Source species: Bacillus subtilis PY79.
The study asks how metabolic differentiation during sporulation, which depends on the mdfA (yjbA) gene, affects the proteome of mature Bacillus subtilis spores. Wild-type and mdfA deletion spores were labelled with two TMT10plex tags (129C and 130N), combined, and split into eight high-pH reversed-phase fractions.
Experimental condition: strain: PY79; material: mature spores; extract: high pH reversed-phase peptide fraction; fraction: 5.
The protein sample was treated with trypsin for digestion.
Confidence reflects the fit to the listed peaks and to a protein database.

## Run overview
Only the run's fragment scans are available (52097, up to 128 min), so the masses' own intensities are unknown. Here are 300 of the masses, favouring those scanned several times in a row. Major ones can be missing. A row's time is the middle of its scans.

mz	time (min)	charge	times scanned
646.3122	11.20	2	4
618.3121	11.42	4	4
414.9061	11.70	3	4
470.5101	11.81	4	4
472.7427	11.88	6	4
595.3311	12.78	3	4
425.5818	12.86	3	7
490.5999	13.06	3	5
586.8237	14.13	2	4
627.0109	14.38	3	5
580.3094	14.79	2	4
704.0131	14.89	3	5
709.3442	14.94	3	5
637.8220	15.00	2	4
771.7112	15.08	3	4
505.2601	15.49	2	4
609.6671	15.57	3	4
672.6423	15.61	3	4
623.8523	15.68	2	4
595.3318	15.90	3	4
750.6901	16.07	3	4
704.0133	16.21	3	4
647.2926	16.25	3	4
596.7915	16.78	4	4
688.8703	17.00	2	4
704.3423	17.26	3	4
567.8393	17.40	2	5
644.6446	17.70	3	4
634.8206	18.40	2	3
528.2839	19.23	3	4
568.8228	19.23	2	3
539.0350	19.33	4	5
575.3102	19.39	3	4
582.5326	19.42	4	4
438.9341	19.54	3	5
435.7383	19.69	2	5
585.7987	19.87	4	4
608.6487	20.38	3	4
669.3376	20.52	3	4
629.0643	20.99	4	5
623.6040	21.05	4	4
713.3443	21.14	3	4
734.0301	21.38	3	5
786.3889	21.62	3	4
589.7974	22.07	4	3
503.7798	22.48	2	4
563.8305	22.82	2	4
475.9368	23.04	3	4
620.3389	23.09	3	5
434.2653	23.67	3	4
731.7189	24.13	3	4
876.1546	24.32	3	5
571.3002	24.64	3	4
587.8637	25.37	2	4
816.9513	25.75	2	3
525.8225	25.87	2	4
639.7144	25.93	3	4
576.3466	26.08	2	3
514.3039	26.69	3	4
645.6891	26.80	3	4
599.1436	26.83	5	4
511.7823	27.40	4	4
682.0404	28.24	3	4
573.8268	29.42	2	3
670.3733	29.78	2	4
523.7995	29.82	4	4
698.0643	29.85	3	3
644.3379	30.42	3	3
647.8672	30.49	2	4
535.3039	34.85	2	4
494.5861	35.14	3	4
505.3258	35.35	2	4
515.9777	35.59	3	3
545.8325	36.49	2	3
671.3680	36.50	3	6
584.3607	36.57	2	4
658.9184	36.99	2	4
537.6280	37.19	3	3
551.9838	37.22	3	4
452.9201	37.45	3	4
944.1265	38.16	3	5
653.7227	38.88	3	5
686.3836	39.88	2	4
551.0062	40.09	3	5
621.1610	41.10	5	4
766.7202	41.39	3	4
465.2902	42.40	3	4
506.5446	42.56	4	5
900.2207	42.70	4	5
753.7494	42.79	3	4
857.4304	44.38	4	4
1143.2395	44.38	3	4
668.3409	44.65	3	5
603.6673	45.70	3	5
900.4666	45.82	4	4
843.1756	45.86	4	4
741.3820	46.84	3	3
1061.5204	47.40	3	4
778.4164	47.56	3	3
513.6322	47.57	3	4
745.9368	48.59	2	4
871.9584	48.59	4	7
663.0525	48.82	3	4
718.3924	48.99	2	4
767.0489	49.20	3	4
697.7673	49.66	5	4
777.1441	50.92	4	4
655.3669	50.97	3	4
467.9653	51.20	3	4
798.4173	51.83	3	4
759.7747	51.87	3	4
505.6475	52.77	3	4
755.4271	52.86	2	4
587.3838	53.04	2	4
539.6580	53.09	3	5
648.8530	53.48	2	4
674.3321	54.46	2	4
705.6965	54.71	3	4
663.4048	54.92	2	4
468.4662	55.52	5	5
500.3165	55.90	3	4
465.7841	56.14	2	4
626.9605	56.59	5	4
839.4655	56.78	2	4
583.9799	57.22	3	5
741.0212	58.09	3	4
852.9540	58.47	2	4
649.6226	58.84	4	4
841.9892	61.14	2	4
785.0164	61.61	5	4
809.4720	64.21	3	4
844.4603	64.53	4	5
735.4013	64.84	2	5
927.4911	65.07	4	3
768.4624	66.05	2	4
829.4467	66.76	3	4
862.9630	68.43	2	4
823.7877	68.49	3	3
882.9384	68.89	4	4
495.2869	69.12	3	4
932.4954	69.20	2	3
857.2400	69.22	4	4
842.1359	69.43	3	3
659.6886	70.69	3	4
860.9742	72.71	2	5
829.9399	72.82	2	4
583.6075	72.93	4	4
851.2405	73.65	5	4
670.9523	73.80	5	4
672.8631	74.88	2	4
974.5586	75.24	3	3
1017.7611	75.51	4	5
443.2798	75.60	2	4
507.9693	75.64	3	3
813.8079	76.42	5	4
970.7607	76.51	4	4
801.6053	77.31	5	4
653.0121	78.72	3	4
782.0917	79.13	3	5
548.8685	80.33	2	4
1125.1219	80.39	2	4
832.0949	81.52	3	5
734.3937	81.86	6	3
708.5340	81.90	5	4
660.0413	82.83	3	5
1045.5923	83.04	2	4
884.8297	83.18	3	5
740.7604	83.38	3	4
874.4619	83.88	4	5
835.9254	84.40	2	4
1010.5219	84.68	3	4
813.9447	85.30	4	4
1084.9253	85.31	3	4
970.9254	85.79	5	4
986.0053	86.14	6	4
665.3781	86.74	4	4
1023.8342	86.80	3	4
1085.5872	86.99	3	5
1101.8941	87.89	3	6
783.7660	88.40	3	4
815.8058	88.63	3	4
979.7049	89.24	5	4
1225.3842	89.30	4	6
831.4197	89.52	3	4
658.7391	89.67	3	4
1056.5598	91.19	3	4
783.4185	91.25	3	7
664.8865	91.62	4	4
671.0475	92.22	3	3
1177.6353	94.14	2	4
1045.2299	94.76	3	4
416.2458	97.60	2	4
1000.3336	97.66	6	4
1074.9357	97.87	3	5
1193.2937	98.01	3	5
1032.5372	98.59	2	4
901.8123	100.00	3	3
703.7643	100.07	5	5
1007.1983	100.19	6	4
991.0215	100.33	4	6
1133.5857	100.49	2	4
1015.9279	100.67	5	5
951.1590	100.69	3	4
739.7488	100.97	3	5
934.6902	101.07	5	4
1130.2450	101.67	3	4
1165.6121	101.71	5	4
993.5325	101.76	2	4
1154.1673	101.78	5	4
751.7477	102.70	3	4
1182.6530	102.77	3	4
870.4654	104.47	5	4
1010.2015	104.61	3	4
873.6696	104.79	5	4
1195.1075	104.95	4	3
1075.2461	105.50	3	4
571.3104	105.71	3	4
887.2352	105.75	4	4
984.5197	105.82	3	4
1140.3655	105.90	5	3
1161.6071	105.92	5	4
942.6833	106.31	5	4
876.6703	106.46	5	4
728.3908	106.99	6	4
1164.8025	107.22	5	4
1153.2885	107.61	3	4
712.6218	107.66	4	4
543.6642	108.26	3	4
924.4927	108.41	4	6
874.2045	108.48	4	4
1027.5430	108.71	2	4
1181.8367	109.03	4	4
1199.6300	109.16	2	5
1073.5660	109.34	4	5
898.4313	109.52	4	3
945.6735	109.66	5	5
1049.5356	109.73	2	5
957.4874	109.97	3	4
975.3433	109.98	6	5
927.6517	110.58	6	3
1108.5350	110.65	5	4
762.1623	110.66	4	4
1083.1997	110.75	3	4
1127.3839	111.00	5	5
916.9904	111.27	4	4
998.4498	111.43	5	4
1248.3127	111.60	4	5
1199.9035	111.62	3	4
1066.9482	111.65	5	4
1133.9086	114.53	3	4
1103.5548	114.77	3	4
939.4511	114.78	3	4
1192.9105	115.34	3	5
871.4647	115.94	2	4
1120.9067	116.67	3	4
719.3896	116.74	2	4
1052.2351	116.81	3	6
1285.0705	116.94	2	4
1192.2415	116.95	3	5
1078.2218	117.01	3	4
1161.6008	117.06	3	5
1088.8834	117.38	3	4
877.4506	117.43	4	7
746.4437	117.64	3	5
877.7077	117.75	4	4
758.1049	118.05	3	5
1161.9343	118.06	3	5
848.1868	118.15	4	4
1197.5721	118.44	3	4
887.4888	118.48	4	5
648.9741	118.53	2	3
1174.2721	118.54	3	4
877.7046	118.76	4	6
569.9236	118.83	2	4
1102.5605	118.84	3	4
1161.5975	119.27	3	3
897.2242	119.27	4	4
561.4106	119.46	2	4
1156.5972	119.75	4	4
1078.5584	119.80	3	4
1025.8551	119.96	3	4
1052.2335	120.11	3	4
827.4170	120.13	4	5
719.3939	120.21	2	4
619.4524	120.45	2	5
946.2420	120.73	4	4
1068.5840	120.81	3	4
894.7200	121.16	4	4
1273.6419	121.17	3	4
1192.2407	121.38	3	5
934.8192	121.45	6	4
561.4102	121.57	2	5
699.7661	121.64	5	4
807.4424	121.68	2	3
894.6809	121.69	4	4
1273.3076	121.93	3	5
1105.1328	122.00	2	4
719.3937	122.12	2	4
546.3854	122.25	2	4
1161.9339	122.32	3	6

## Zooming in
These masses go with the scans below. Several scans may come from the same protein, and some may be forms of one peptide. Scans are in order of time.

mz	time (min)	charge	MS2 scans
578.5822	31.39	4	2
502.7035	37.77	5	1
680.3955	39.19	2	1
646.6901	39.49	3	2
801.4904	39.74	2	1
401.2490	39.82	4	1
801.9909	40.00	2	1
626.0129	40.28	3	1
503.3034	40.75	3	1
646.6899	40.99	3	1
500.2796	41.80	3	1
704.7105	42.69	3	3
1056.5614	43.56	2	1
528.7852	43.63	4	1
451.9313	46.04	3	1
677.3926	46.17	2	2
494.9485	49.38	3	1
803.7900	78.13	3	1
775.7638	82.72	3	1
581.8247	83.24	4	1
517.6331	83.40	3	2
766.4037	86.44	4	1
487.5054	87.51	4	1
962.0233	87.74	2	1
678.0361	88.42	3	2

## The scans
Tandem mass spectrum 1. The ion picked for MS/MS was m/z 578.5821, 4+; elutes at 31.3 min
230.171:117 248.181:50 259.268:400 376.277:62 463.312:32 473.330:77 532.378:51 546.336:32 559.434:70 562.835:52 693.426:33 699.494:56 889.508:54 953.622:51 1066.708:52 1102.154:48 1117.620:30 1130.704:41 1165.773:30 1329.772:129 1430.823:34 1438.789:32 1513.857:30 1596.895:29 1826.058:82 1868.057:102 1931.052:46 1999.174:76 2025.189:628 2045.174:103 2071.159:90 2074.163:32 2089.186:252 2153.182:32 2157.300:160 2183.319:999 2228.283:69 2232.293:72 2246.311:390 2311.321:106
Best match: [+229.1629]-K[+229.1629]M[+15.9949]M[+15.9949]TVIVENQDRK[+229.1629] (very likely)
Protein: Calcium-transporting ATPase (yloB, O34431)
Peak identities: y1+ at 376.277, y2+ at 532.378, y5+ at 889.508, y7+ at 1117.620, y9+ at 1329.772, y10+ at 1430.823, y11-CH4SO+ at 1513.857, b6-CH4SO+ at 1130.704, a1+ at 559.434, precursor+ at 2311.321, intact tag at 230.171

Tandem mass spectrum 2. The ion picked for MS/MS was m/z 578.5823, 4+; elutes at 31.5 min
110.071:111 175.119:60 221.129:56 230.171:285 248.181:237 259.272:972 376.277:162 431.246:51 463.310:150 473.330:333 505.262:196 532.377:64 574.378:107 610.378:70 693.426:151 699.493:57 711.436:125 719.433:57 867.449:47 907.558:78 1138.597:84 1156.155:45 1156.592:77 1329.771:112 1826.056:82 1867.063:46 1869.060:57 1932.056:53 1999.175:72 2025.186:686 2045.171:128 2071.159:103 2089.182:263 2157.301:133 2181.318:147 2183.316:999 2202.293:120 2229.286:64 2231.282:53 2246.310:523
Same precursor as scan 1 and at about the same time. The peaks in common include scan 1's y1+, y2+ and y9+.
Best match: [+229.1629]-K[+229.1629]M[+15.9949]M[+15.9949]TVIVENQDRK[+229.1629] (very likely)
Protein: Calcium-transporting ATPase (yloB, O34431)
Peak identities: y1+ at 376.277, y2+ at 532.377, y9+ at 1329.771, precursor++ at 1156.155, intact tag at 230.171

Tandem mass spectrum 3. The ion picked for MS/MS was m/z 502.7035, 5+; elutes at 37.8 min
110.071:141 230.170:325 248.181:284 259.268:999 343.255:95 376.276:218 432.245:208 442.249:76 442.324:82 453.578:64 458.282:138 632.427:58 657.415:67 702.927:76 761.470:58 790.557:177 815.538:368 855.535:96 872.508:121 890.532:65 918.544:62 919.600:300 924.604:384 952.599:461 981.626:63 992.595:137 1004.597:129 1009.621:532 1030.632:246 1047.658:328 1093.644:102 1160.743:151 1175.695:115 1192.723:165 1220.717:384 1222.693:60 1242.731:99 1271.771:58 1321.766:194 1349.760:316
Best match: [+229.1629]-LDK[+229.1629]HGPNELQEGK[+229.1629]K[+229.1629] (near certain)
Protein: Calcium-transporting ATPase (yloB, O34431)
Peak identities: y1+ at 376.276, y3+ at 790.557, y4+ at 919.600, y5+ at 1047.658, y6+ at 1160.743, b1+ at 343.255, b2+ at 458.282, b3+ at 815.538, b4+ at 952.599, b5+ at 1009.621, b7+ at 1220.717, b8+ at 1349.760, y5-NH3+ at 1030.632, y7-H2O+ at 1271.771, b5-NH3+ at 992.595, a4+ at 924.604, a5+ at 981.626, a7+ at 1192.723, a8+ at 1321.766, Imm-H at 110.071, intact tag at 230.170

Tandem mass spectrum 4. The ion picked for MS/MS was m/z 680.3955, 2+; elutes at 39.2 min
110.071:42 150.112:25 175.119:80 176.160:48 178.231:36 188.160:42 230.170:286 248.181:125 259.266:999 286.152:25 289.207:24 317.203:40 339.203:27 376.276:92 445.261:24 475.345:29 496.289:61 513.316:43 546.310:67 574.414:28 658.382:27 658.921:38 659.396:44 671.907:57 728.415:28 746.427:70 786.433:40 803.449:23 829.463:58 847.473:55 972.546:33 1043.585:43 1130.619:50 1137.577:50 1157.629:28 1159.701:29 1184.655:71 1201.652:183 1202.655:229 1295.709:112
Best match: [+229.1629]-SAGTLSTPLQR (near certain)
Protein: Calcium-transporting ATPase (yloB, O34431)
Peak identities: y1+ at 175.119, y4+ at 513.316, y9+ at 972.546, y10+ at 1043.585, b1+ at 317.203, b3+ at 445.261, b4+ at 546.310, b5+ at 659.396, b6+ at 746.427, b7+ at 847.473, y2-NH3+ at 286.152, y4-NH3+ at 496.289, b6-H2O+ at 728.415, b7-H2O+ at 829.463, a1+ at 289.207, internal-PLQ at 339.203, intact tag at 230.170

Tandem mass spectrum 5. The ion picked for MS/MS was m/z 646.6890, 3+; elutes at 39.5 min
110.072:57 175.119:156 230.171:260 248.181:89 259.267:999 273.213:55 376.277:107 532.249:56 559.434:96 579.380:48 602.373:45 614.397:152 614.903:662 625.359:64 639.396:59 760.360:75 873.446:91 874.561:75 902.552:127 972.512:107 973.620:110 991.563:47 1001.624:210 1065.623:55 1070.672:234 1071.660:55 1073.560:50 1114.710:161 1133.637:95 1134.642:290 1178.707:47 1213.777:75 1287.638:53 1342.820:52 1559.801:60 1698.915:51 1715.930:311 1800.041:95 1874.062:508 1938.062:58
Best match: [+229.1629]-K[+229.1629]MM[+15.9949]TVIVENQDR (toss-up); else [+229.1629]-K[+229.1629]M[+15.9949]MTVIVENQDR (toss-up)
Localization is not certain.
Protein: Calcium-transporting ATPase (yloB, O34431)
Peak identities, taking the likeliest candidate: y1+ at 175.119, y4+ at 532.249, y6+ at 760.360, y7+ at 873.446, y8+ at 972.512, y9+ at 1073.560, b5+ at 1065.623, b6+ at 1178.707, b7++ at 639.396, y11-CH4SO+ at 1287.638, b4-CH4SO+ at 902.552, b5-CH4SO+ at 1001.624, b6-CH4SO+ at 1114.710, b7-CH4SO+ at 1213.777, b8-CH4SO+ at 1342.820, a1+ at 559.434, precursor-CH4SO+++ at 625.359, precursor+ at 1938.062, intact tag at 230.171

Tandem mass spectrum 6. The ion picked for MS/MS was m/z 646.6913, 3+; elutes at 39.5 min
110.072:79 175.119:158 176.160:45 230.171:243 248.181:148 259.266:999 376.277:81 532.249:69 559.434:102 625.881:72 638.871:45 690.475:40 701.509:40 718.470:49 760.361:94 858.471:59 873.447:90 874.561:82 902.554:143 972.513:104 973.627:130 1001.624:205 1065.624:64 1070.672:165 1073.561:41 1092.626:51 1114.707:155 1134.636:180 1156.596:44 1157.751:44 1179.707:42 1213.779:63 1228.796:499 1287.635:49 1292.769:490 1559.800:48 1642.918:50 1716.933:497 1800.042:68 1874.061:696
Best match: [+229.1629]-K[+229.1629]MM[+15.9949]TVIVENQDR (very likely); else [+229.1629]-K[+229.1629]M[+15.9949]MTVIVENQDR (long shot)
Localization is not certain.
Protein: Calcium-transporting ATPase (yloB, O34431)
Peak identities, taking the likeliest candidate: y1+ at 175.119, y4+ at 532.249, y6+ at 760.361, y7+ at 873.447, y8+ at 972.513, y9+ at 1073.561, b2+ at 718.470, b5+ at 1065.624, y10-CH4SO+ at 1156.596, y11-CH4SO+ at 1287.635, b4-CH4SO+ at 902.554, b5-CH4SO+ at 1001.624, b6-CH4SO+ at 1114.707, b7-CH4SO+ at 1213.779, a1+ at 559.434, a2+ at 690.475, intact tag at 230.171

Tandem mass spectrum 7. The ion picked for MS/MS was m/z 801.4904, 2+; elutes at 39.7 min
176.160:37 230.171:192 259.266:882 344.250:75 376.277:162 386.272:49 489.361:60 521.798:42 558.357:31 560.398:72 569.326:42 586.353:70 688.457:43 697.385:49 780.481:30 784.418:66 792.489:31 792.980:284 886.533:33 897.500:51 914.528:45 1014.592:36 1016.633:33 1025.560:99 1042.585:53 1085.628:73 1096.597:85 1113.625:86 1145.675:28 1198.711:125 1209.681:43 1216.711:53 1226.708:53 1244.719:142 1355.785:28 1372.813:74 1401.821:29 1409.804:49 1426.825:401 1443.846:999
Best match: [+229.1629]-RAEQSLQALK[+229.1629] (near certain)
Protein: Calcium-transporting ATPase (yloB, O34431)
Peak identities: y1+ at 376.277, y2+ at 489.361, y3+ at 560.398, y4+ at 688.457, y7+ at 1016.633, y8+ at 1145.675, y9+ at 1216.711, b1+ at 386.272, b3+ at 586.353, b6+ at 914.528, b7+ at 1042.585, b7++ at 521.798, b8+ at 1113.625, b9+ at 1226.708, y9-H2O+ at 1198.711, b3-NH3+ at 569.326, b4-NH3+ at 697.385, b5-NH3+ at 784.418, b6-NH3+ at 897.500, b7-NH3+ at 1025.560, b8-NH3+ at 1096.597, b9-NH3+ at 1209.681, a3+ at 558.357, a6+ at 886.533, a7+ at 1014.592, a8+ at 1085.628, precursor-H2O++ at 792.489, precursor-NH3++ at 792.980, intact tag at 230.171

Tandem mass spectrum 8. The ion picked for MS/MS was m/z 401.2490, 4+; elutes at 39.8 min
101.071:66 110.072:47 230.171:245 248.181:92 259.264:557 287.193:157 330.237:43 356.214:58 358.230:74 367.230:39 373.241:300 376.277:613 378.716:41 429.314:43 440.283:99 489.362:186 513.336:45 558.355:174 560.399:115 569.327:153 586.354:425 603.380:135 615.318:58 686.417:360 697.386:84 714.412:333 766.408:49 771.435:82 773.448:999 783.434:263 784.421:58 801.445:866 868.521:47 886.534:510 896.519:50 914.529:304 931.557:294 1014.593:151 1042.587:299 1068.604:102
The same neutral mass as scan 7, in a different charge state and at about the same time. Recurring here: that scan's b3+, b6+, b7+, y1+, y2+ and y3+.
Best match: [+229.1629]-RAEQSLQALK[+229.1629] (near certain)
Protein: Calcium-transporting ATPase (yloB, O34431)
Peak identities: y1+ at 376.277, y2+ at 489.362, y3+ at 560.399, b3+ at 586.354, b4+ at 714.412, b5+ at 801.445, b6+ at 914.529, b7+ at 1042.587, b2-NH3+ at 440.283, b3-NH3+ at 569.327, b4-NH3+ at 697.386, b5-H2O+ at 783.434, b5-NH3+ at 784.421, b6-H2O+ at 896.519, a2+ at 429.314, a3+ at 558.355, a4+ at 686.417, a5+ at 773.448, a6+ at 886.534, a7+ at 1014.593, Imm-Q at 101.071, intact tag at 230.171

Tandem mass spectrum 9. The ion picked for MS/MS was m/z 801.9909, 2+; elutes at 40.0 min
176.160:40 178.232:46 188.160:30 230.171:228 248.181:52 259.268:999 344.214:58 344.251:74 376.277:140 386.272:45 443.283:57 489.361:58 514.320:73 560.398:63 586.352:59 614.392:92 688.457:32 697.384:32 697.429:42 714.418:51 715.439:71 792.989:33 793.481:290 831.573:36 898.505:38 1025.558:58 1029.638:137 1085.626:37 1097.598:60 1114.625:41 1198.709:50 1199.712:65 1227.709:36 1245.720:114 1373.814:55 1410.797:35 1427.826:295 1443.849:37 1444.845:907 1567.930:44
Best match: [+229.1629]-RAEQSLQALK[+229.1629] as its M+1 isotope (very likely)
Protein: Calcium-transporting ATPase (yloB, O34431)
Peak identities: y1+ at 376.277, y2+ at 489.361, y3+ at 560.398, y4+ at 688.457, b1+ at 386.272, b3+ at 586.352, y9-H2O+ at 1198.709, b4-NH3+ at 697.384, b7-NH3+ at 1025.558, intact tag at 230.171, y9-H2O+ 13C at 1199.712

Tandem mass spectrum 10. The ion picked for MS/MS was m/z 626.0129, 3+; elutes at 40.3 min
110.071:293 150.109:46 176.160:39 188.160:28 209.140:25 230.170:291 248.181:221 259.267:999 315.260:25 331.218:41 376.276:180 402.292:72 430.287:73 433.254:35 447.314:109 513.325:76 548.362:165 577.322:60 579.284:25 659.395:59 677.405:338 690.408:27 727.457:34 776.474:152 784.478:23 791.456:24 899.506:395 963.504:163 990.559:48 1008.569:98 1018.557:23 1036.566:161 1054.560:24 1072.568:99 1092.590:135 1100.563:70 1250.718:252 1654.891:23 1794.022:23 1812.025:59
Best match: [+229.1629]-TVM[+15.9949]ITGDHVETAK[+229.1629] (near certain)
Protein: Calcium-transporting ATPase (yloB, O34431)
Peak identities: y1+ at 376.276, y2+ at 447.314, y3+ at 548.362, y4+ at 677.405, y5+ at 776.474, b1+ at 331.218, b2+ at 430.287, b3+ at 577.322, b4+ at 690.408, b5+ at 791.456, b7+ at 963.504, b8+ at 1100.563, y4-H2O+ at 659.395, b3-CH4SO+ at 513.325, b5-CH4SO+ at 727.457, b6-CH4SO+ at 784.478, b7-CH4SO+ at 899.506, b8-CH4SO+ at 1036.566, a2+ at 402.292, a8+ at 1072.568, Imm-H at 110.071, intact tag at 230.170

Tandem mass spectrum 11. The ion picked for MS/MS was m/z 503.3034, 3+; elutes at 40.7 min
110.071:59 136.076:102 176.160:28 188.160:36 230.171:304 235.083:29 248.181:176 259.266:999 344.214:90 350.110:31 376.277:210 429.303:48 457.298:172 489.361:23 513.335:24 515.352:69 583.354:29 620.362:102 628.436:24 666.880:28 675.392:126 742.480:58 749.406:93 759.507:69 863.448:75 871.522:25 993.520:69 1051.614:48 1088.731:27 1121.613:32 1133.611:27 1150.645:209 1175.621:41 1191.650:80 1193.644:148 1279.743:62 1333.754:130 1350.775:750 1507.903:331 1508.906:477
Best match: [+229.1629]-NIYENIRK[+229.1629] (near certain)
Protein: Calcium-transporting ATPase (yloB, O34431)
Peak identities: y1+ at 376.277, y4+ at 759.507, y6+ at 1051.614, b1+ at 344.214, b2+ at 457.298, b3+ at 620.362, b4+ at 749.406, b5+ at 863.448, y2-NH3+ at 515.352, y3-NH3+ at 628.436, y4-NH3+ at 742.480, y5-NH3+ at 871.522, a2+ at 429.303, precursor+ at 1507.903, Imm-Y at 136.076, intact tag at 230.171, precursor+ 13C at 1508.906

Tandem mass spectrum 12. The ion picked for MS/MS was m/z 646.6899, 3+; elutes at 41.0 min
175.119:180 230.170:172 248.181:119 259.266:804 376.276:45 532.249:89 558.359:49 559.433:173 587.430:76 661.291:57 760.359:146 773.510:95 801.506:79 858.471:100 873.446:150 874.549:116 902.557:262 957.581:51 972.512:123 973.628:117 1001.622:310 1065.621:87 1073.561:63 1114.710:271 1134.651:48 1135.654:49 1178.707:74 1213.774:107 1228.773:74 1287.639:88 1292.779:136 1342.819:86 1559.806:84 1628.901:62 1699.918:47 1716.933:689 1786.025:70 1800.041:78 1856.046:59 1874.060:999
Same precursor as scan 6. Shared peaks include that scan's b5+, y1+, y4+, y6+, y7+, y8+ and y9+.
Best match: [+229.1629]-K[+229.1629]MM[+15.9949]TVIVENQDR (toss-up); else [+229.1629]-K[+229.1629]M[+15.9949]MTVIVENQDR (toss-up)
Localization is not certain.
Protein: Calcium-transporting ATPase (yloB, O34431)
Peak identities, taking the likeliest candidate: y1+ at 175.119, y4+ at 532.249, y5+ at 661.291, y6+ at 760.359, y7+ at 873.446, y8+ at 972.512, y9+ at 1073.561, b1+ at 587.430, b5+ at 1065.621, b6+ at 1178.707, y11-CH4SO+ at 1287.639, b3-CH4SO+ at 801.506, b4-CH4SO+ at 902.557, b5-CH4SO+ at 1001.622, b6-CH4SO+ at 1114.710, b7-CH4SO+ at 1213.774, b8-CH4SO+ at 1342.819, a1+ at 559.433, intact tag at 230.170

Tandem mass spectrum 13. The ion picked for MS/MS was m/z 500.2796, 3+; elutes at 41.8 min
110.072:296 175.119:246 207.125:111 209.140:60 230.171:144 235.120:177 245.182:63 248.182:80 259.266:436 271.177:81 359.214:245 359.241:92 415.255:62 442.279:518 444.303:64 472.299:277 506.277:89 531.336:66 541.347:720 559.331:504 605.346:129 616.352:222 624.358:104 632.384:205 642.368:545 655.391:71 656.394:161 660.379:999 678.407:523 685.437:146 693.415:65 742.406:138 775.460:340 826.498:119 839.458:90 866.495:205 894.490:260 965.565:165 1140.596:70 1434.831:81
Best match: [+229.1629]-ELSTPHVM[+15.9949]ALR (near certain)
Protein: Calcium-transporting ATPase (yloB, O34431)
Peak identities: y1+ at 175.119, y3+ at 359.241, y4+ at 506.277, y5+ at 605.346, y6+ at 742.406, y7+ at 839.458, b1+ at 359.214, b2+ at 472.299, b3+ at 559.331, b4+ at 660.379, b6+ at 894.490, b8+ at 1140.596, y2-NH3+ at 271.177, y4-CH4SO+ at 442.279, y5-CH4SO+ at 541.347, y6-CH4SO+ at 678.407, y7-CH4SO+ at 775.460, b4-H2O+ at 642.368, a2+ at 444.303, a3+ at 531.336, a4+ at 632.384, a6+ at 866.495, internal-PH-CO at 207.125, internal-PH at 235.120, Imm-H at 110.072, intact tag at 230.171

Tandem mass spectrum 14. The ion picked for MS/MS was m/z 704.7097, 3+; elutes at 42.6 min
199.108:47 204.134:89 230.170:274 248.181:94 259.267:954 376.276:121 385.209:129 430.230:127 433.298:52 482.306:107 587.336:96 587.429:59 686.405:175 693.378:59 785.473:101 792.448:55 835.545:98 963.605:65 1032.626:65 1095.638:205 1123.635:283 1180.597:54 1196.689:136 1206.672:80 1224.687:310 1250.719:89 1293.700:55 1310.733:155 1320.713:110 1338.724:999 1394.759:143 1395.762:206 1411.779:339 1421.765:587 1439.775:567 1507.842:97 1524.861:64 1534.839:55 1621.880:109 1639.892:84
Best match: [+229.1629]-GSGVGVVVGTGM[+15.9949]NTAM[+15.9949]GK[+229.1629] (very likely)
Protein: Calcium-transporting ATPase (yloB, O34431)
Peak identities: y1+ at 376.276, y2+ at 433.298, b5+ at 587.336, b6+ at 686.405, b7+ at 785.473, intact tag at 230.170

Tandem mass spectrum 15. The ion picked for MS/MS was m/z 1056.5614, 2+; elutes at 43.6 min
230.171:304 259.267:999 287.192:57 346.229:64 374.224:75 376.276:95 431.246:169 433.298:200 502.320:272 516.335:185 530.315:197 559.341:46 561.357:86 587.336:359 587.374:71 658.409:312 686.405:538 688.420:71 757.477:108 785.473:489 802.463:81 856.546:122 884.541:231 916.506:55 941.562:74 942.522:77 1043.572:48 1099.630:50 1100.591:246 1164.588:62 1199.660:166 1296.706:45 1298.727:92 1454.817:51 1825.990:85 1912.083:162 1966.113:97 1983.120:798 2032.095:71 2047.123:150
Same neutral mass as scan 14, at another charge. Shared peaks include scan 14's b5+, b6+, b7+, y1+ and y2+.
Best match: [+229.1629]-GSGVGVVVGTGM[+15.9949]NTAM[+15.9949]GK[+229.1629] (near certain)
Protein: Calcium-transporting ATPase (yloB, O34431)
Peak identities: y1+ at 376.276, y2+ at 433.298, b1+ at 287.192, b2+ at 374.224, b3+ at 431.246, b4+ at 530.315, b5+ at 587.336, b6+ at 686.405, b7+ at 785.473, b8+ at 884.541, b9+ at 941.562, b11+ at 1099.630, y3-CH4SO+ at 516.335, y4-CH4SO+ at 587.374, y5-CH4SO+ at 688.420, y6-CH4SO+ at 802.463, y10-CH4SO+ at 1164.588, b13-CH4SO+ at 1296.706, a2+ at 346.229, a4+ at 502.320, a5+ at 559.341, a6+ at 658.409, a7+ at 757.477, a8+ at 856.546, intact tag at 230.171

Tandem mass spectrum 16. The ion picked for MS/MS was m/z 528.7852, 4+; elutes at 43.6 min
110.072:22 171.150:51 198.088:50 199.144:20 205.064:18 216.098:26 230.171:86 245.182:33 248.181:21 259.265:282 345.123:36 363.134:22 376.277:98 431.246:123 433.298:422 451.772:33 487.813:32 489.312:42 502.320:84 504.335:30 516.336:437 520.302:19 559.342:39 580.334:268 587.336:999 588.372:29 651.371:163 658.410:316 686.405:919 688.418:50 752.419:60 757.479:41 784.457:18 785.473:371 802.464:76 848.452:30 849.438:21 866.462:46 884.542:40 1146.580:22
The same neutral mass as scan 15, at another charge and at about the same time. Shared peaks include that scan's b3+, b5+, b6+, b7+, b8+, y1+ and y2+.
Best match: [+229.1629]-GSGVGVVVGTGM[+15.9949]NTAM[+15.9949]GK[+229.1629] (near certain)
Protein: Calcium-transporting ATPase (yloB, O34431)
Peak identities: y1+ at 376.277, y2+ at 433.298, y3+ at 580.334, y4+ at 651.371, y5+ at 752.419, y6+ at 866.462, b3+ at 431.246, b5+ at 587.336, b6+ at 686.405, b7+ at 785.473, b8+ at 884.542, y3-CH4SO+ at 516.336, y5-CH4SO+ at 688.418, y6-CH4SO+ at 802.464, y6-H2O+ at 848.452, y6-NH3+ at 849.438, a5+ at 559.342, a6+ at 658.410, a7+ at 757.479, internal-VV-CO at 171.150, internal-NT-H2O at 198.088, internal-VV at 199.144, internal-GM[+15.9949] at 205.064, internal-NT at 216.098, internal-M[+15.9949]NT-H2O at 345.123, internal-M[+15.9949]NT at 363.134, intact tag at 230.171

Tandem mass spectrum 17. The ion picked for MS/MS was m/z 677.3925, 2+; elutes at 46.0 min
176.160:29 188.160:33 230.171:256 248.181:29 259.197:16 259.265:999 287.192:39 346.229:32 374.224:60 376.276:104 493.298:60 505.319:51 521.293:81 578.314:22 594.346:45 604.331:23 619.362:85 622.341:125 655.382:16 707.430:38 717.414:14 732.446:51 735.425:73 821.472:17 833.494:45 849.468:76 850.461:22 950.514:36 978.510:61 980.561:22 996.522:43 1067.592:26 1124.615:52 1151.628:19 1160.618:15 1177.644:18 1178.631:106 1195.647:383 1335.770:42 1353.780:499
Best match: [+229.1629]-GSFTLNEK[+229.1629] (near certain)
Protein: Calcium-transporting ATPase (yloB, O34431)
Peak identities: y1+ at 376.276, y2+ at 505.319, y3+ at 619.362, y4+ at 732.446, y5+ at 833.494, y6+ at 980.561, y7+ at 1067.592, b1+ at 287.192, b2+ at 374.224, b3+ at 521.293, b4+ at 622.341, b5+ at 735.425, b6+ at 849.468, b7+ at 978.510, b4-H2O+ at 604.331, b5-H2O+ at 717.414, a1+ at 259.197, a2+ at 346.229, a3+ at 493.298, a4+ at 594.346, a5+ at 707.430, a6+ at 821.472, a7+ at 950.514, precursor+ at 1353.780, intact tag at 230.171

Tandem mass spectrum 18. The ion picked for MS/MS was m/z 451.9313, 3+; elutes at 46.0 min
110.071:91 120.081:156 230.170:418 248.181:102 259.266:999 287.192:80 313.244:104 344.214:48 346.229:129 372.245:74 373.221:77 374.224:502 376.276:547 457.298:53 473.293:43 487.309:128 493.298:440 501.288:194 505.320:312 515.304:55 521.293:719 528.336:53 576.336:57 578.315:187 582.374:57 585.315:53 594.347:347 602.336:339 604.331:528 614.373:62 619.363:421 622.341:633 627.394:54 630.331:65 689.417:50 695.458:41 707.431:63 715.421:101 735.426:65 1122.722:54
Same neutral mass as scan 17, in a different charge state and at about the same time. Shared peaks include that scan's b1+, b2+, b3+, b4+, b5+, y1+, y2+ and y3+.
Best match: [+229.1629]-GSFTLNEK[+229.1629] (near certain)
Protein: Calcium-transporting ATPase (yloB, O34431)
Peak identities: y1+ at 376.276, y2+ at 505.320, y3+ at 619.363, b1+ at 287.192, b2+ at 374.224, b3+ at 521.293, b4+ at 622.341, b5+ at 735.426, y2-H2O+ at 487.309, y3-NH3+ at 602.336, y4-NH3+ at 715.421, b4-H2O+ at 604.331, a2+ at 346.229, a3+ at 493.298, a4+ at 594.347, a5+ at 707.431, Imm-F at 120.081, intact tag at 230.170

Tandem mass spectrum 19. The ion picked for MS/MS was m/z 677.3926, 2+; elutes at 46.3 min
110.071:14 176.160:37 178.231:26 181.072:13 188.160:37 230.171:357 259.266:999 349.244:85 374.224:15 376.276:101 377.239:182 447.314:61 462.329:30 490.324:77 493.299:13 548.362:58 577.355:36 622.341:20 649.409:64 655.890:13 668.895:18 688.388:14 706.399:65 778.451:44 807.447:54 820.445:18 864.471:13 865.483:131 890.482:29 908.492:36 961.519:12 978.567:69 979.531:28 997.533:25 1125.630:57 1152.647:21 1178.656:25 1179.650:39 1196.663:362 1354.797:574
The same precursor as scan 17 and at about the same time. Shared peaks include scan 17's b2+, b4+ and y1+.
Best match: [+229.1629]-GSFTLNEK[+229.1629] (likely); else [+229.1629]-GSFTLENK[+229.1629] (long shot)
These differ by one swap of neighbours.
Protein: Calcium-transporting ATPase (yloB, O34431), if the peptide is right
Peak identities, taking the likeliest candidate: y1+ at 376.276, b2+ at 374.224, b4+ at 622.341, a3+ at 493.299, intact tag at 230.171

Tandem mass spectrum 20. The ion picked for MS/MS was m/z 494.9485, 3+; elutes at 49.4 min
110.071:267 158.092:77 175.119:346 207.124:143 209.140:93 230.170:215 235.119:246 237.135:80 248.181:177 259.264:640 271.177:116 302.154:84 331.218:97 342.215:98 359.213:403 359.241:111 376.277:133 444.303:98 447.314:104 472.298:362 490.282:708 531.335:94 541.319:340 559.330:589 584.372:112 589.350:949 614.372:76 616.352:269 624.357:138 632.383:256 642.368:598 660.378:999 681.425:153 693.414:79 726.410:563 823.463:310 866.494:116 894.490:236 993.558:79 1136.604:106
Against scan 13, this peptide measures about 15.99 Da lighter. The peaks in common include that scan's b1+, b2+, b3+, b4+, b6+, y1+ and y3+. Moved by the same mass: scan 13's y4+ to 490.282, y5+ to 589.350, y6+ to 726.410, y7+ to 823.463.
Best match: [+229.1629]-ELSTPHVMALR (near certain)
Protein: Calcium-transporting ATPase (yloB, O34431)
Peak identities: y1+ at 175.119, y3+ at 359.241, y4+ at 490.282, y5+ at 589.350, y6+ at 726.410, y7+ at 823.463, b1+ at 359.213, b2+ at 472.298, b3+ at 559.330, b4+ at 660.378, b6+ at 894.490, b7+ at 993.558, y1-NH3+ at 158.092, y2-NH3+ at 271.177, y3-NH3+ at 342.215, b3-H2O+ at 541.319, b4-H2O+ at 642.368, a1+ at 331.218, a2+ at 444.303, a3+ at 531.335, a4+ at 632.383, a6+ at 866.494, internal-PH-CO at 207.124, internal-HV-CO at 209.140, internal-PH at 235.119, internal-HV at 237.135, internal-VMA at 302.154, Imm-H at 110.071, intact tag at 230.170

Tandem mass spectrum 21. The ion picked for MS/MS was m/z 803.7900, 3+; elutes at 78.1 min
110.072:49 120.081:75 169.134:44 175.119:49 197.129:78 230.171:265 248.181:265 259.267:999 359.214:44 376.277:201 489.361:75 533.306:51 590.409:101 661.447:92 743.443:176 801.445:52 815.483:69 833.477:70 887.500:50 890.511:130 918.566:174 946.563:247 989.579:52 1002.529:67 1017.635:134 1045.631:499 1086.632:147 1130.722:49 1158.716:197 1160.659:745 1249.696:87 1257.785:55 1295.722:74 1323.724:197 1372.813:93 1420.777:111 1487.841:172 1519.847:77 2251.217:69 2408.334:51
Best match: [+229.1629]-EK[+229.1629]LTDDYPVFPISAVTR (near certain)
Protein: GTPase Obg (obg, P20964)
Peak identities: y1+ at 175.119, y5+ at 533.306, y7+ at 743.443, y8+ at 890.511, y9+ at 989.579, y10+ at 1086.632, y11+ at 1249.696, b1+ at 359.214, b5+ at 1045.631, b6+ at 1160.659, b7+ at 1323.724, b8+ at 1420.777, b9+ at 1519.847, a5+ at 1017.635, a7+ at 1295.722, Imm-F at 120.081, intact tag at 230.171

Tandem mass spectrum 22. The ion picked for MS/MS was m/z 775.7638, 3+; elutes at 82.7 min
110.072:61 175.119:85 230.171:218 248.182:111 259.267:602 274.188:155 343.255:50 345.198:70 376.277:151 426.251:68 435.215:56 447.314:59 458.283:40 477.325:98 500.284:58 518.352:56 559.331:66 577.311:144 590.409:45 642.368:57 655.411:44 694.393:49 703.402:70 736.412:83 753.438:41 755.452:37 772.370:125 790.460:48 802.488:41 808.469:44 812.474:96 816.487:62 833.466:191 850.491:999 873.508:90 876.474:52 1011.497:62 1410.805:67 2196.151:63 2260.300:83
Best match: [+229.1629]-DLTM[+15.9949]LGLSGIIDPPRPEVR as its M+1 isotope (near certain)
Protein: Calcium-transporting ATPase (yloB, O34431)
Peak identities: y1+ at 175.119, y2+ at 274.188, y4+ at 500.284, y6+ at 753.438, y7+ at 850.491, b1+ at 345.198, b2+ at 458.283, b3+ at 559.331, b6+ at 876.474, y6-NH3+ at 736.412, y7-NH3+ at 833.466, b4-CH4SO+ at 642.368, b5-CH4SO+ at 755.452, b6-CH4SO+ at 812.474, b12-CH4SO+ at 1410.805, internal-PPRPE at 577.311, intact tag at 230.171

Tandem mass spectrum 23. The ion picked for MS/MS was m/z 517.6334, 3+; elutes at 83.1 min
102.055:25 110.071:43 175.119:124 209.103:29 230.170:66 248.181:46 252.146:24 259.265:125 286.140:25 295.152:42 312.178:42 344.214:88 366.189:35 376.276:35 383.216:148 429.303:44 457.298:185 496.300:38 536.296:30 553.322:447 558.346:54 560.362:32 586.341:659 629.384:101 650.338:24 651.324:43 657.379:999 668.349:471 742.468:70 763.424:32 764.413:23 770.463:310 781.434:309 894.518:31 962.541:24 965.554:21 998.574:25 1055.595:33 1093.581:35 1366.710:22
Best match: [+229.1629]-NLEAILDGIAHR (near certain)
Protein: Uncharacterized protein YpzH (ypzH, C0H445)
Peak identities: y1+ at 175.119, y2+ at 312.178, y3+ at 383.216, y4+ at 496.300, y5+ at 553.322, y6+ at 668.349, y7+ at 781.434, y8+ at 894.518, y9+ at 965.554, b1+ at 344.214, b2+ at 457.298, b3+ at 586.341, b4+ at 657.379, b5+ at 770.463, b7+ at 998.574, b8+ at 1055.595, y2-NH3+ at 295.152, y3-NH3+ at 366.189, y5-NH3+ at 536.296, y6-H2O+ at 650.338, y6-NH3+ at 651.324, y7-H2O+ at 763.424, y7-NH3+ at 764.413, a2+ at 429.303, a3+ at 558.346, a4+ at 629.384, a5+ at 742.468, internal-AH at 209.103, internal-LDG at 286.140, Imm-E at 102.055, Imm-H at 110.071, intact tag at 230.170

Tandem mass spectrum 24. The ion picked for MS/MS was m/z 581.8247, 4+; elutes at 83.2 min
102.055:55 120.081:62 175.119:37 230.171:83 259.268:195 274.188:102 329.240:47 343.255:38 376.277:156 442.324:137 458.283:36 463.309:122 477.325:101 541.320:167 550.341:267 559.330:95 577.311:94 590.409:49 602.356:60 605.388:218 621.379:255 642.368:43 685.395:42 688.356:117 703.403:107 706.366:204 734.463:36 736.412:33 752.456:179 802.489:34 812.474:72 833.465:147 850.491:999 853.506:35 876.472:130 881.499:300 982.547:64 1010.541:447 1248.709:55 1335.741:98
Best match: [+229.1629]-DLTM[+15.9949]LGLSGIIDPPRPEVR (near certain)
Protein: Calcium-transporting ATPase (yloB, O34431)
Peak identities: y1+ at 175.119, y2+ at 274.188, y7+ at 850.491, y11+ at 1248.709, y12+ at 1335.741, b2+ at 458.283, b3+ at 559.330, b4+ at 706.366, b6+ at 876.472, y6-NH3+ at 736.412, y7-NH3+ at 833.465, b3-H2O+ at 541.320, b4-CH4SO+ at 642.368, b4-H2O+ at 688.356, b6-CH4SO+ at 812.474, internal-PPRPE at 577.311, Imm-E at 102.055, intact tag at 230.171
Probable co-eluting peptide: [+229.1629]-VIYFEEIASSK[+229.1629] (3+), giving y1+ at 376.277, b2+ at 442.324, y2+ at 463.309, y3+ at 550.341, b3+ at 605.388, y4+ at 621.379, y5+ at 734.463, b4+ at 752.456, b5+ at 881.499, b6+ at 1010.541

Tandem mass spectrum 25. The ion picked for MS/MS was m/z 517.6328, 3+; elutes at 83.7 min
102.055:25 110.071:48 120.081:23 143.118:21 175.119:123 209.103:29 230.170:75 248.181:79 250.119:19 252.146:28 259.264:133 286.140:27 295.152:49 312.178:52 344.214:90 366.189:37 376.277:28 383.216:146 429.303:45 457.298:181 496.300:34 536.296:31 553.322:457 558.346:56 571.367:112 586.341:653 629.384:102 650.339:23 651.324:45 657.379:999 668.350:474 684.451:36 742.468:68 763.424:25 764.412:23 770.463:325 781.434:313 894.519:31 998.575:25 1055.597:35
Same precursor as scan 23. Recurring here: that scan's y1+, y2+, y3+, y4+, y5+, y6+, y7+ and y8+.
Best match: [+229.1629]-NLEAILDGIAHR (near certain)
Protein: Uncharacterized protein YpzH (ypzH, C0H445)
Peak identities: y1+ at 175.119, y2+ at 312.178, y3+ at 383.216, y4+ at 496.300, y5+ at 553.322, y6+ at 668.350, y7+ at 781.434, y8+ at 894.519, b1+ at 344.214, b2+ at 457.298, b3+ at 586.341, b4+ at 657.379, b5+ at 770.463, b7+ at 998.575, b8+ at 1055.597, y2-NH3+ at 295.152, y3-NH3+ at 366.189, y5-NH3+ at 536.296, y6-H2O+ at 650.339, y6-NH3+ at 651.324, y7-H2O+ at 763.424, y7-NH3+ at 764.412, a2+ at 429.303, a3+ at 558.346, a4+ at 629.384, a5+ at 742.468, internal-AH at 209.103, internal-LDG at 286.140, Imm-E at 102.055, Imm-H at 110.071, intact tag at 230.170

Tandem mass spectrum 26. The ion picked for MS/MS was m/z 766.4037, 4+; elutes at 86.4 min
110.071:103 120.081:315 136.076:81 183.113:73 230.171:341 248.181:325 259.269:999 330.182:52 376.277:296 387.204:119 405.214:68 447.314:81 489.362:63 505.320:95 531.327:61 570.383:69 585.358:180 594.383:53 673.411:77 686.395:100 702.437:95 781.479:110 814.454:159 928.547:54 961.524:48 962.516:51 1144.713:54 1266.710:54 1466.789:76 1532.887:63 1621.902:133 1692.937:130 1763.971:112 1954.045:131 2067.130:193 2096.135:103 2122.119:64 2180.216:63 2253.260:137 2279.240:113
Best match: [+229.1629]-VAGGAPVFFC[+57.0215]N[+0.9840]DQK[+229.1629]EM[+15.9949]ELFAK[+229.1629] (toss-up); else [+229.1629]-VAGGAPVFFC[+57.0215]NDQ[+0.9840]K[+229.1629]EM[+15.9949]ELFAK[+229.1629] (long shot); else [+229.1629]-VAGGAPVFFC[+57.0215]NDQK[+229.1629]EM[+15.9949]ELFAK[+229.1629] as its M+1 isotope (long shot)
Deamidation and a 13C precursor both add about 1 Da.
Protein: Uncharacterized protein YpzH (ypzH, C0H445)
Peak identities, taking the likeliest candidate: y1+ at 376.277, y2+ at 447.314, y3+ at 594.383, b5+ at 585.358, b7+ at 781.479, b8+ at 928.547, y11-CH4SO+ at 1763.971, Imm-F at 120.081, intact tag at 230.171

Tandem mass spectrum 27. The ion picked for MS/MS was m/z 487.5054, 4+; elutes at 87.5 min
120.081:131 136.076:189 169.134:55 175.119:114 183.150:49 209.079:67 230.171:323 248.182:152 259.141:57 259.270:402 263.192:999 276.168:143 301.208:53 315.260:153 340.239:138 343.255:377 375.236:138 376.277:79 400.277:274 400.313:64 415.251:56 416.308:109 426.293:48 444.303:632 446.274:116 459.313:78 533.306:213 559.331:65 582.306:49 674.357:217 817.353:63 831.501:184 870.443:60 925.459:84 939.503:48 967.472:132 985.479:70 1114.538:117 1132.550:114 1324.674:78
Best match: [+229.1629]-LTDDYPVFPISAVTR with an aluminium ion in place of three protons (+23.958 Da) (unlocalised) (very likely)
Protein: GTPase Obg (obg, P20964)
Peak identities: y1+ at 175.119, y2+ at 276.168, y3+ at 375.236, y4+ at 446.274, y5+ at 533.306, b1+ at 343.255, b2+ at 444.303, b3+ at 559.331, y2-NH3+ at 259.141, b2-H2O+ at 426.293, a1+ at 315.260, a2+ at 416.308, Imm-F at 120.081, Imm-Y at 136.076, intact tag at 230.171

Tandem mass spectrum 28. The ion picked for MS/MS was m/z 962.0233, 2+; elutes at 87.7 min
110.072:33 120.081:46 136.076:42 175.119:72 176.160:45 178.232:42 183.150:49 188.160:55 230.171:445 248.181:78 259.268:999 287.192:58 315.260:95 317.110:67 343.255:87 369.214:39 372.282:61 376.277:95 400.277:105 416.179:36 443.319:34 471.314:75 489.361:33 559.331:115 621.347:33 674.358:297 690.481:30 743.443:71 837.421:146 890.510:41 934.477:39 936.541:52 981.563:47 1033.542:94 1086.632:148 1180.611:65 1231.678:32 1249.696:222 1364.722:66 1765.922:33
Relative to scan 27, this peptide measures about 23.96 Da lighter. Shared peaks include scan 27's b1+, b3+ and y1+.
Best match: [+229.1629]-LTDDYPVFPISAVTR (near certain)
Protein: GTPase Obg (obg, P20964)
Peak identities: y1+ at 175.119, y7+ at 743.443, y8+ at 890.510, y10+ at 1086.632, y11+ at 1249.696, y12+ at 1364.722, b1+ at 343.255, b3+ at 559.331, b4+ at 674.358, b5+ at 837.421, b6+ at 934.477, b7+ at 1033.542, b8+ at 1180.611, y11-H2O+ at 1231.678, a1+ at 315.260, internal-PISA at 369.214, Imm-F at 120.081, Imm-Y at 136.076, intact tag at 230.171

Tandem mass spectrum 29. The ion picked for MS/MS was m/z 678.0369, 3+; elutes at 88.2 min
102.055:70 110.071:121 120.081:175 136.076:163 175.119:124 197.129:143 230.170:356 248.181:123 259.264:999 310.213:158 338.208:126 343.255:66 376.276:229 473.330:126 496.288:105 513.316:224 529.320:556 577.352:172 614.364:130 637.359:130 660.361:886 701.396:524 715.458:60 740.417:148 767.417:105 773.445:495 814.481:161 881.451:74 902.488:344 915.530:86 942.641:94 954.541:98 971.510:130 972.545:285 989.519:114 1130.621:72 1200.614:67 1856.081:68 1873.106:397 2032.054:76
Compared with scan 4, this peptide measures about 672.31 Da heavier. Shared peaks include scan 4's y1+, y4+ and y9+. Moved by the same mass: scan 4's b1+ to 989.519 (b7+ here).
Best match: [+229.1629]-IADMLESAGTLSTPLQR (near certain)
Protein: Calcium-transporting ATPase (yloB, O34431)
Peak identities: y1+ at 175.119, y4+ at 513.316, y5+ at 614.364, y6+ at 701.396, y7+ at 814.481, y8+ at 915.530, y9+ at 972.545, y11+ at 1130.621, b1+ at 343.255, b3+ at 529.320, b4+ at 660.361, b5+ at 773.445, b6+ at 902.488, b7+ at 989.519, y4-NH3+ at 496.288, y9-H2O+ at 954.541, b7-H2O+ at 971.510, b10-H2O+ at 1200.614, Imm-E at 102.055, intact tag at 230.170

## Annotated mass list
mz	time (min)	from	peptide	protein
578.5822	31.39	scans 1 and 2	[+229.1629]-K[+229.1629]M[+15.9949]M[+15.9949]TVIVENQDRK[+229.1629]	yloB
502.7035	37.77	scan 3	[+229.1629]-LDK[+229.1629]HGPNELQEGK[+229.1629]K[+229.1629]	yloB
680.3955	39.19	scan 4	[+229.1629]-SAGTLSTPLQR	yloB
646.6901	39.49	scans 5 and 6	[+229.1629]-K[+229.1629]MM[+15.9949]TVIVENQDR (site uncertain)	yloB
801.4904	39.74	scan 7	[+229.1629]-RAEQSLQALK[+229.1629]	yloB
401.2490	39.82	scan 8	[+229.1629]-RAEQSLQALK[+229.1629]	yloB
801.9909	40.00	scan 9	[+229.1629]-RAEQSLQALK[+229.1629] as its M+1 isotope	yloB
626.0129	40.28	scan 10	[+229.1629]-TVM[+15.9949]ITGDHVETAK[+229.1629]	yloB
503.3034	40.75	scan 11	[+229.1629]-NIYENIRK[+229.1629]	yloB
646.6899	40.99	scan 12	[+229.1629]-K[+229.1629]MM[+15.9949]TVIVENQDR (site uncertain)	yloB
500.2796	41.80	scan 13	[+229.1629]-ELSTPHVM[+15.9949]ALR	yloB
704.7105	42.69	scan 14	[+229.1629]-GSGVGVVVGTGM[+15.9949]NTAM[+15.9949]GK[+229.1629]	yloB
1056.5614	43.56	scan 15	[+229.1629]-GSGVGVVVGTGM[+15.9949]NTAM[+15.9949]GK[+229.1629]	yloB
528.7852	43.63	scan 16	[+229.1629]-GSGVGVVVGTGM[+15.9949]NTAM[+15.9949]GK[+229.1629]	yloB
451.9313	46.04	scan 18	[+229.1629]-GSFTLNEK[+229.1629]	yloB
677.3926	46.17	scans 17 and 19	[+229.1629]-GSFTLNEK[+229.1629]	yloB
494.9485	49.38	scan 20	[+229.1629]-ELSTPHVMALR	yloB
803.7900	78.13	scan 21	[+229.1629]-EK[+229.1629]LTDDYPVFPISAVTR	obg
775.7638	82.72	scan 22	[+229.1629]-DLTM[+15.9949]LGLSGIIDPPRPEVR as its M+1 isotope	yloB
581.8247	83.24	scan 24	[+229.1629]-DLTM[+15.9949]LGLSGIIDPPRPEVR	yloB
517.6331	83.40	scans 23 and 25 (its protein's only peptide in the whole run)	[+229.1629]-NLEAILDGIAHR	ypzH (rests on one peptide)
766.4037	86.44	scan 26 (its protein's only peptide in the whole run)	[+229.1629]-VAGGAPVFFC[+57.0215]N[+0.9840]DQK[+229.1629]EM[+15.9949]ELFAK[+229.1629] (uncertain)	ypzH (rests on one peptide)
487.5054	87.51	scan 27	[+229.1629]-LTDDYPVFPISAVTR with an aluminium ion in place of three protons (+23.958 Da); the site is not settled	obg
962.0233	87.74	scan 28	[+229.1629]-LTDDYPVFPISAVTR	obg
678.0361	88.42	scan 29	[+229.1629]-IADMLESAGTLSTPLQR	yloB

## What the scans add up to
- Scans 1, 2, 3, 4, 5, 6, 7, 8, 9, 10, 11, 12, 13, 14, 15, 16, 17, 18, 20, 22, 24 and 29: 12 peptides of Calcium-transporting ATPase (yloB, O34431). These scans cover residues 32-45, 100-120, 202-236, 359-366, 440-452, 524-542, 555-567 and 683-690 of its 890 residues. Scan 19 may belong here too.
- Scans 21, 27 and 28: 2 peptides of GTPase Obg (obg, P20964). These scans cover residues 298-314 of its 428 residues.
- Scans 23, 25 and 26: 2 peptides of Uncharacterized protein YpzH (ypzH, C0H445). These scans cover residues 20-52 of its 64 residues.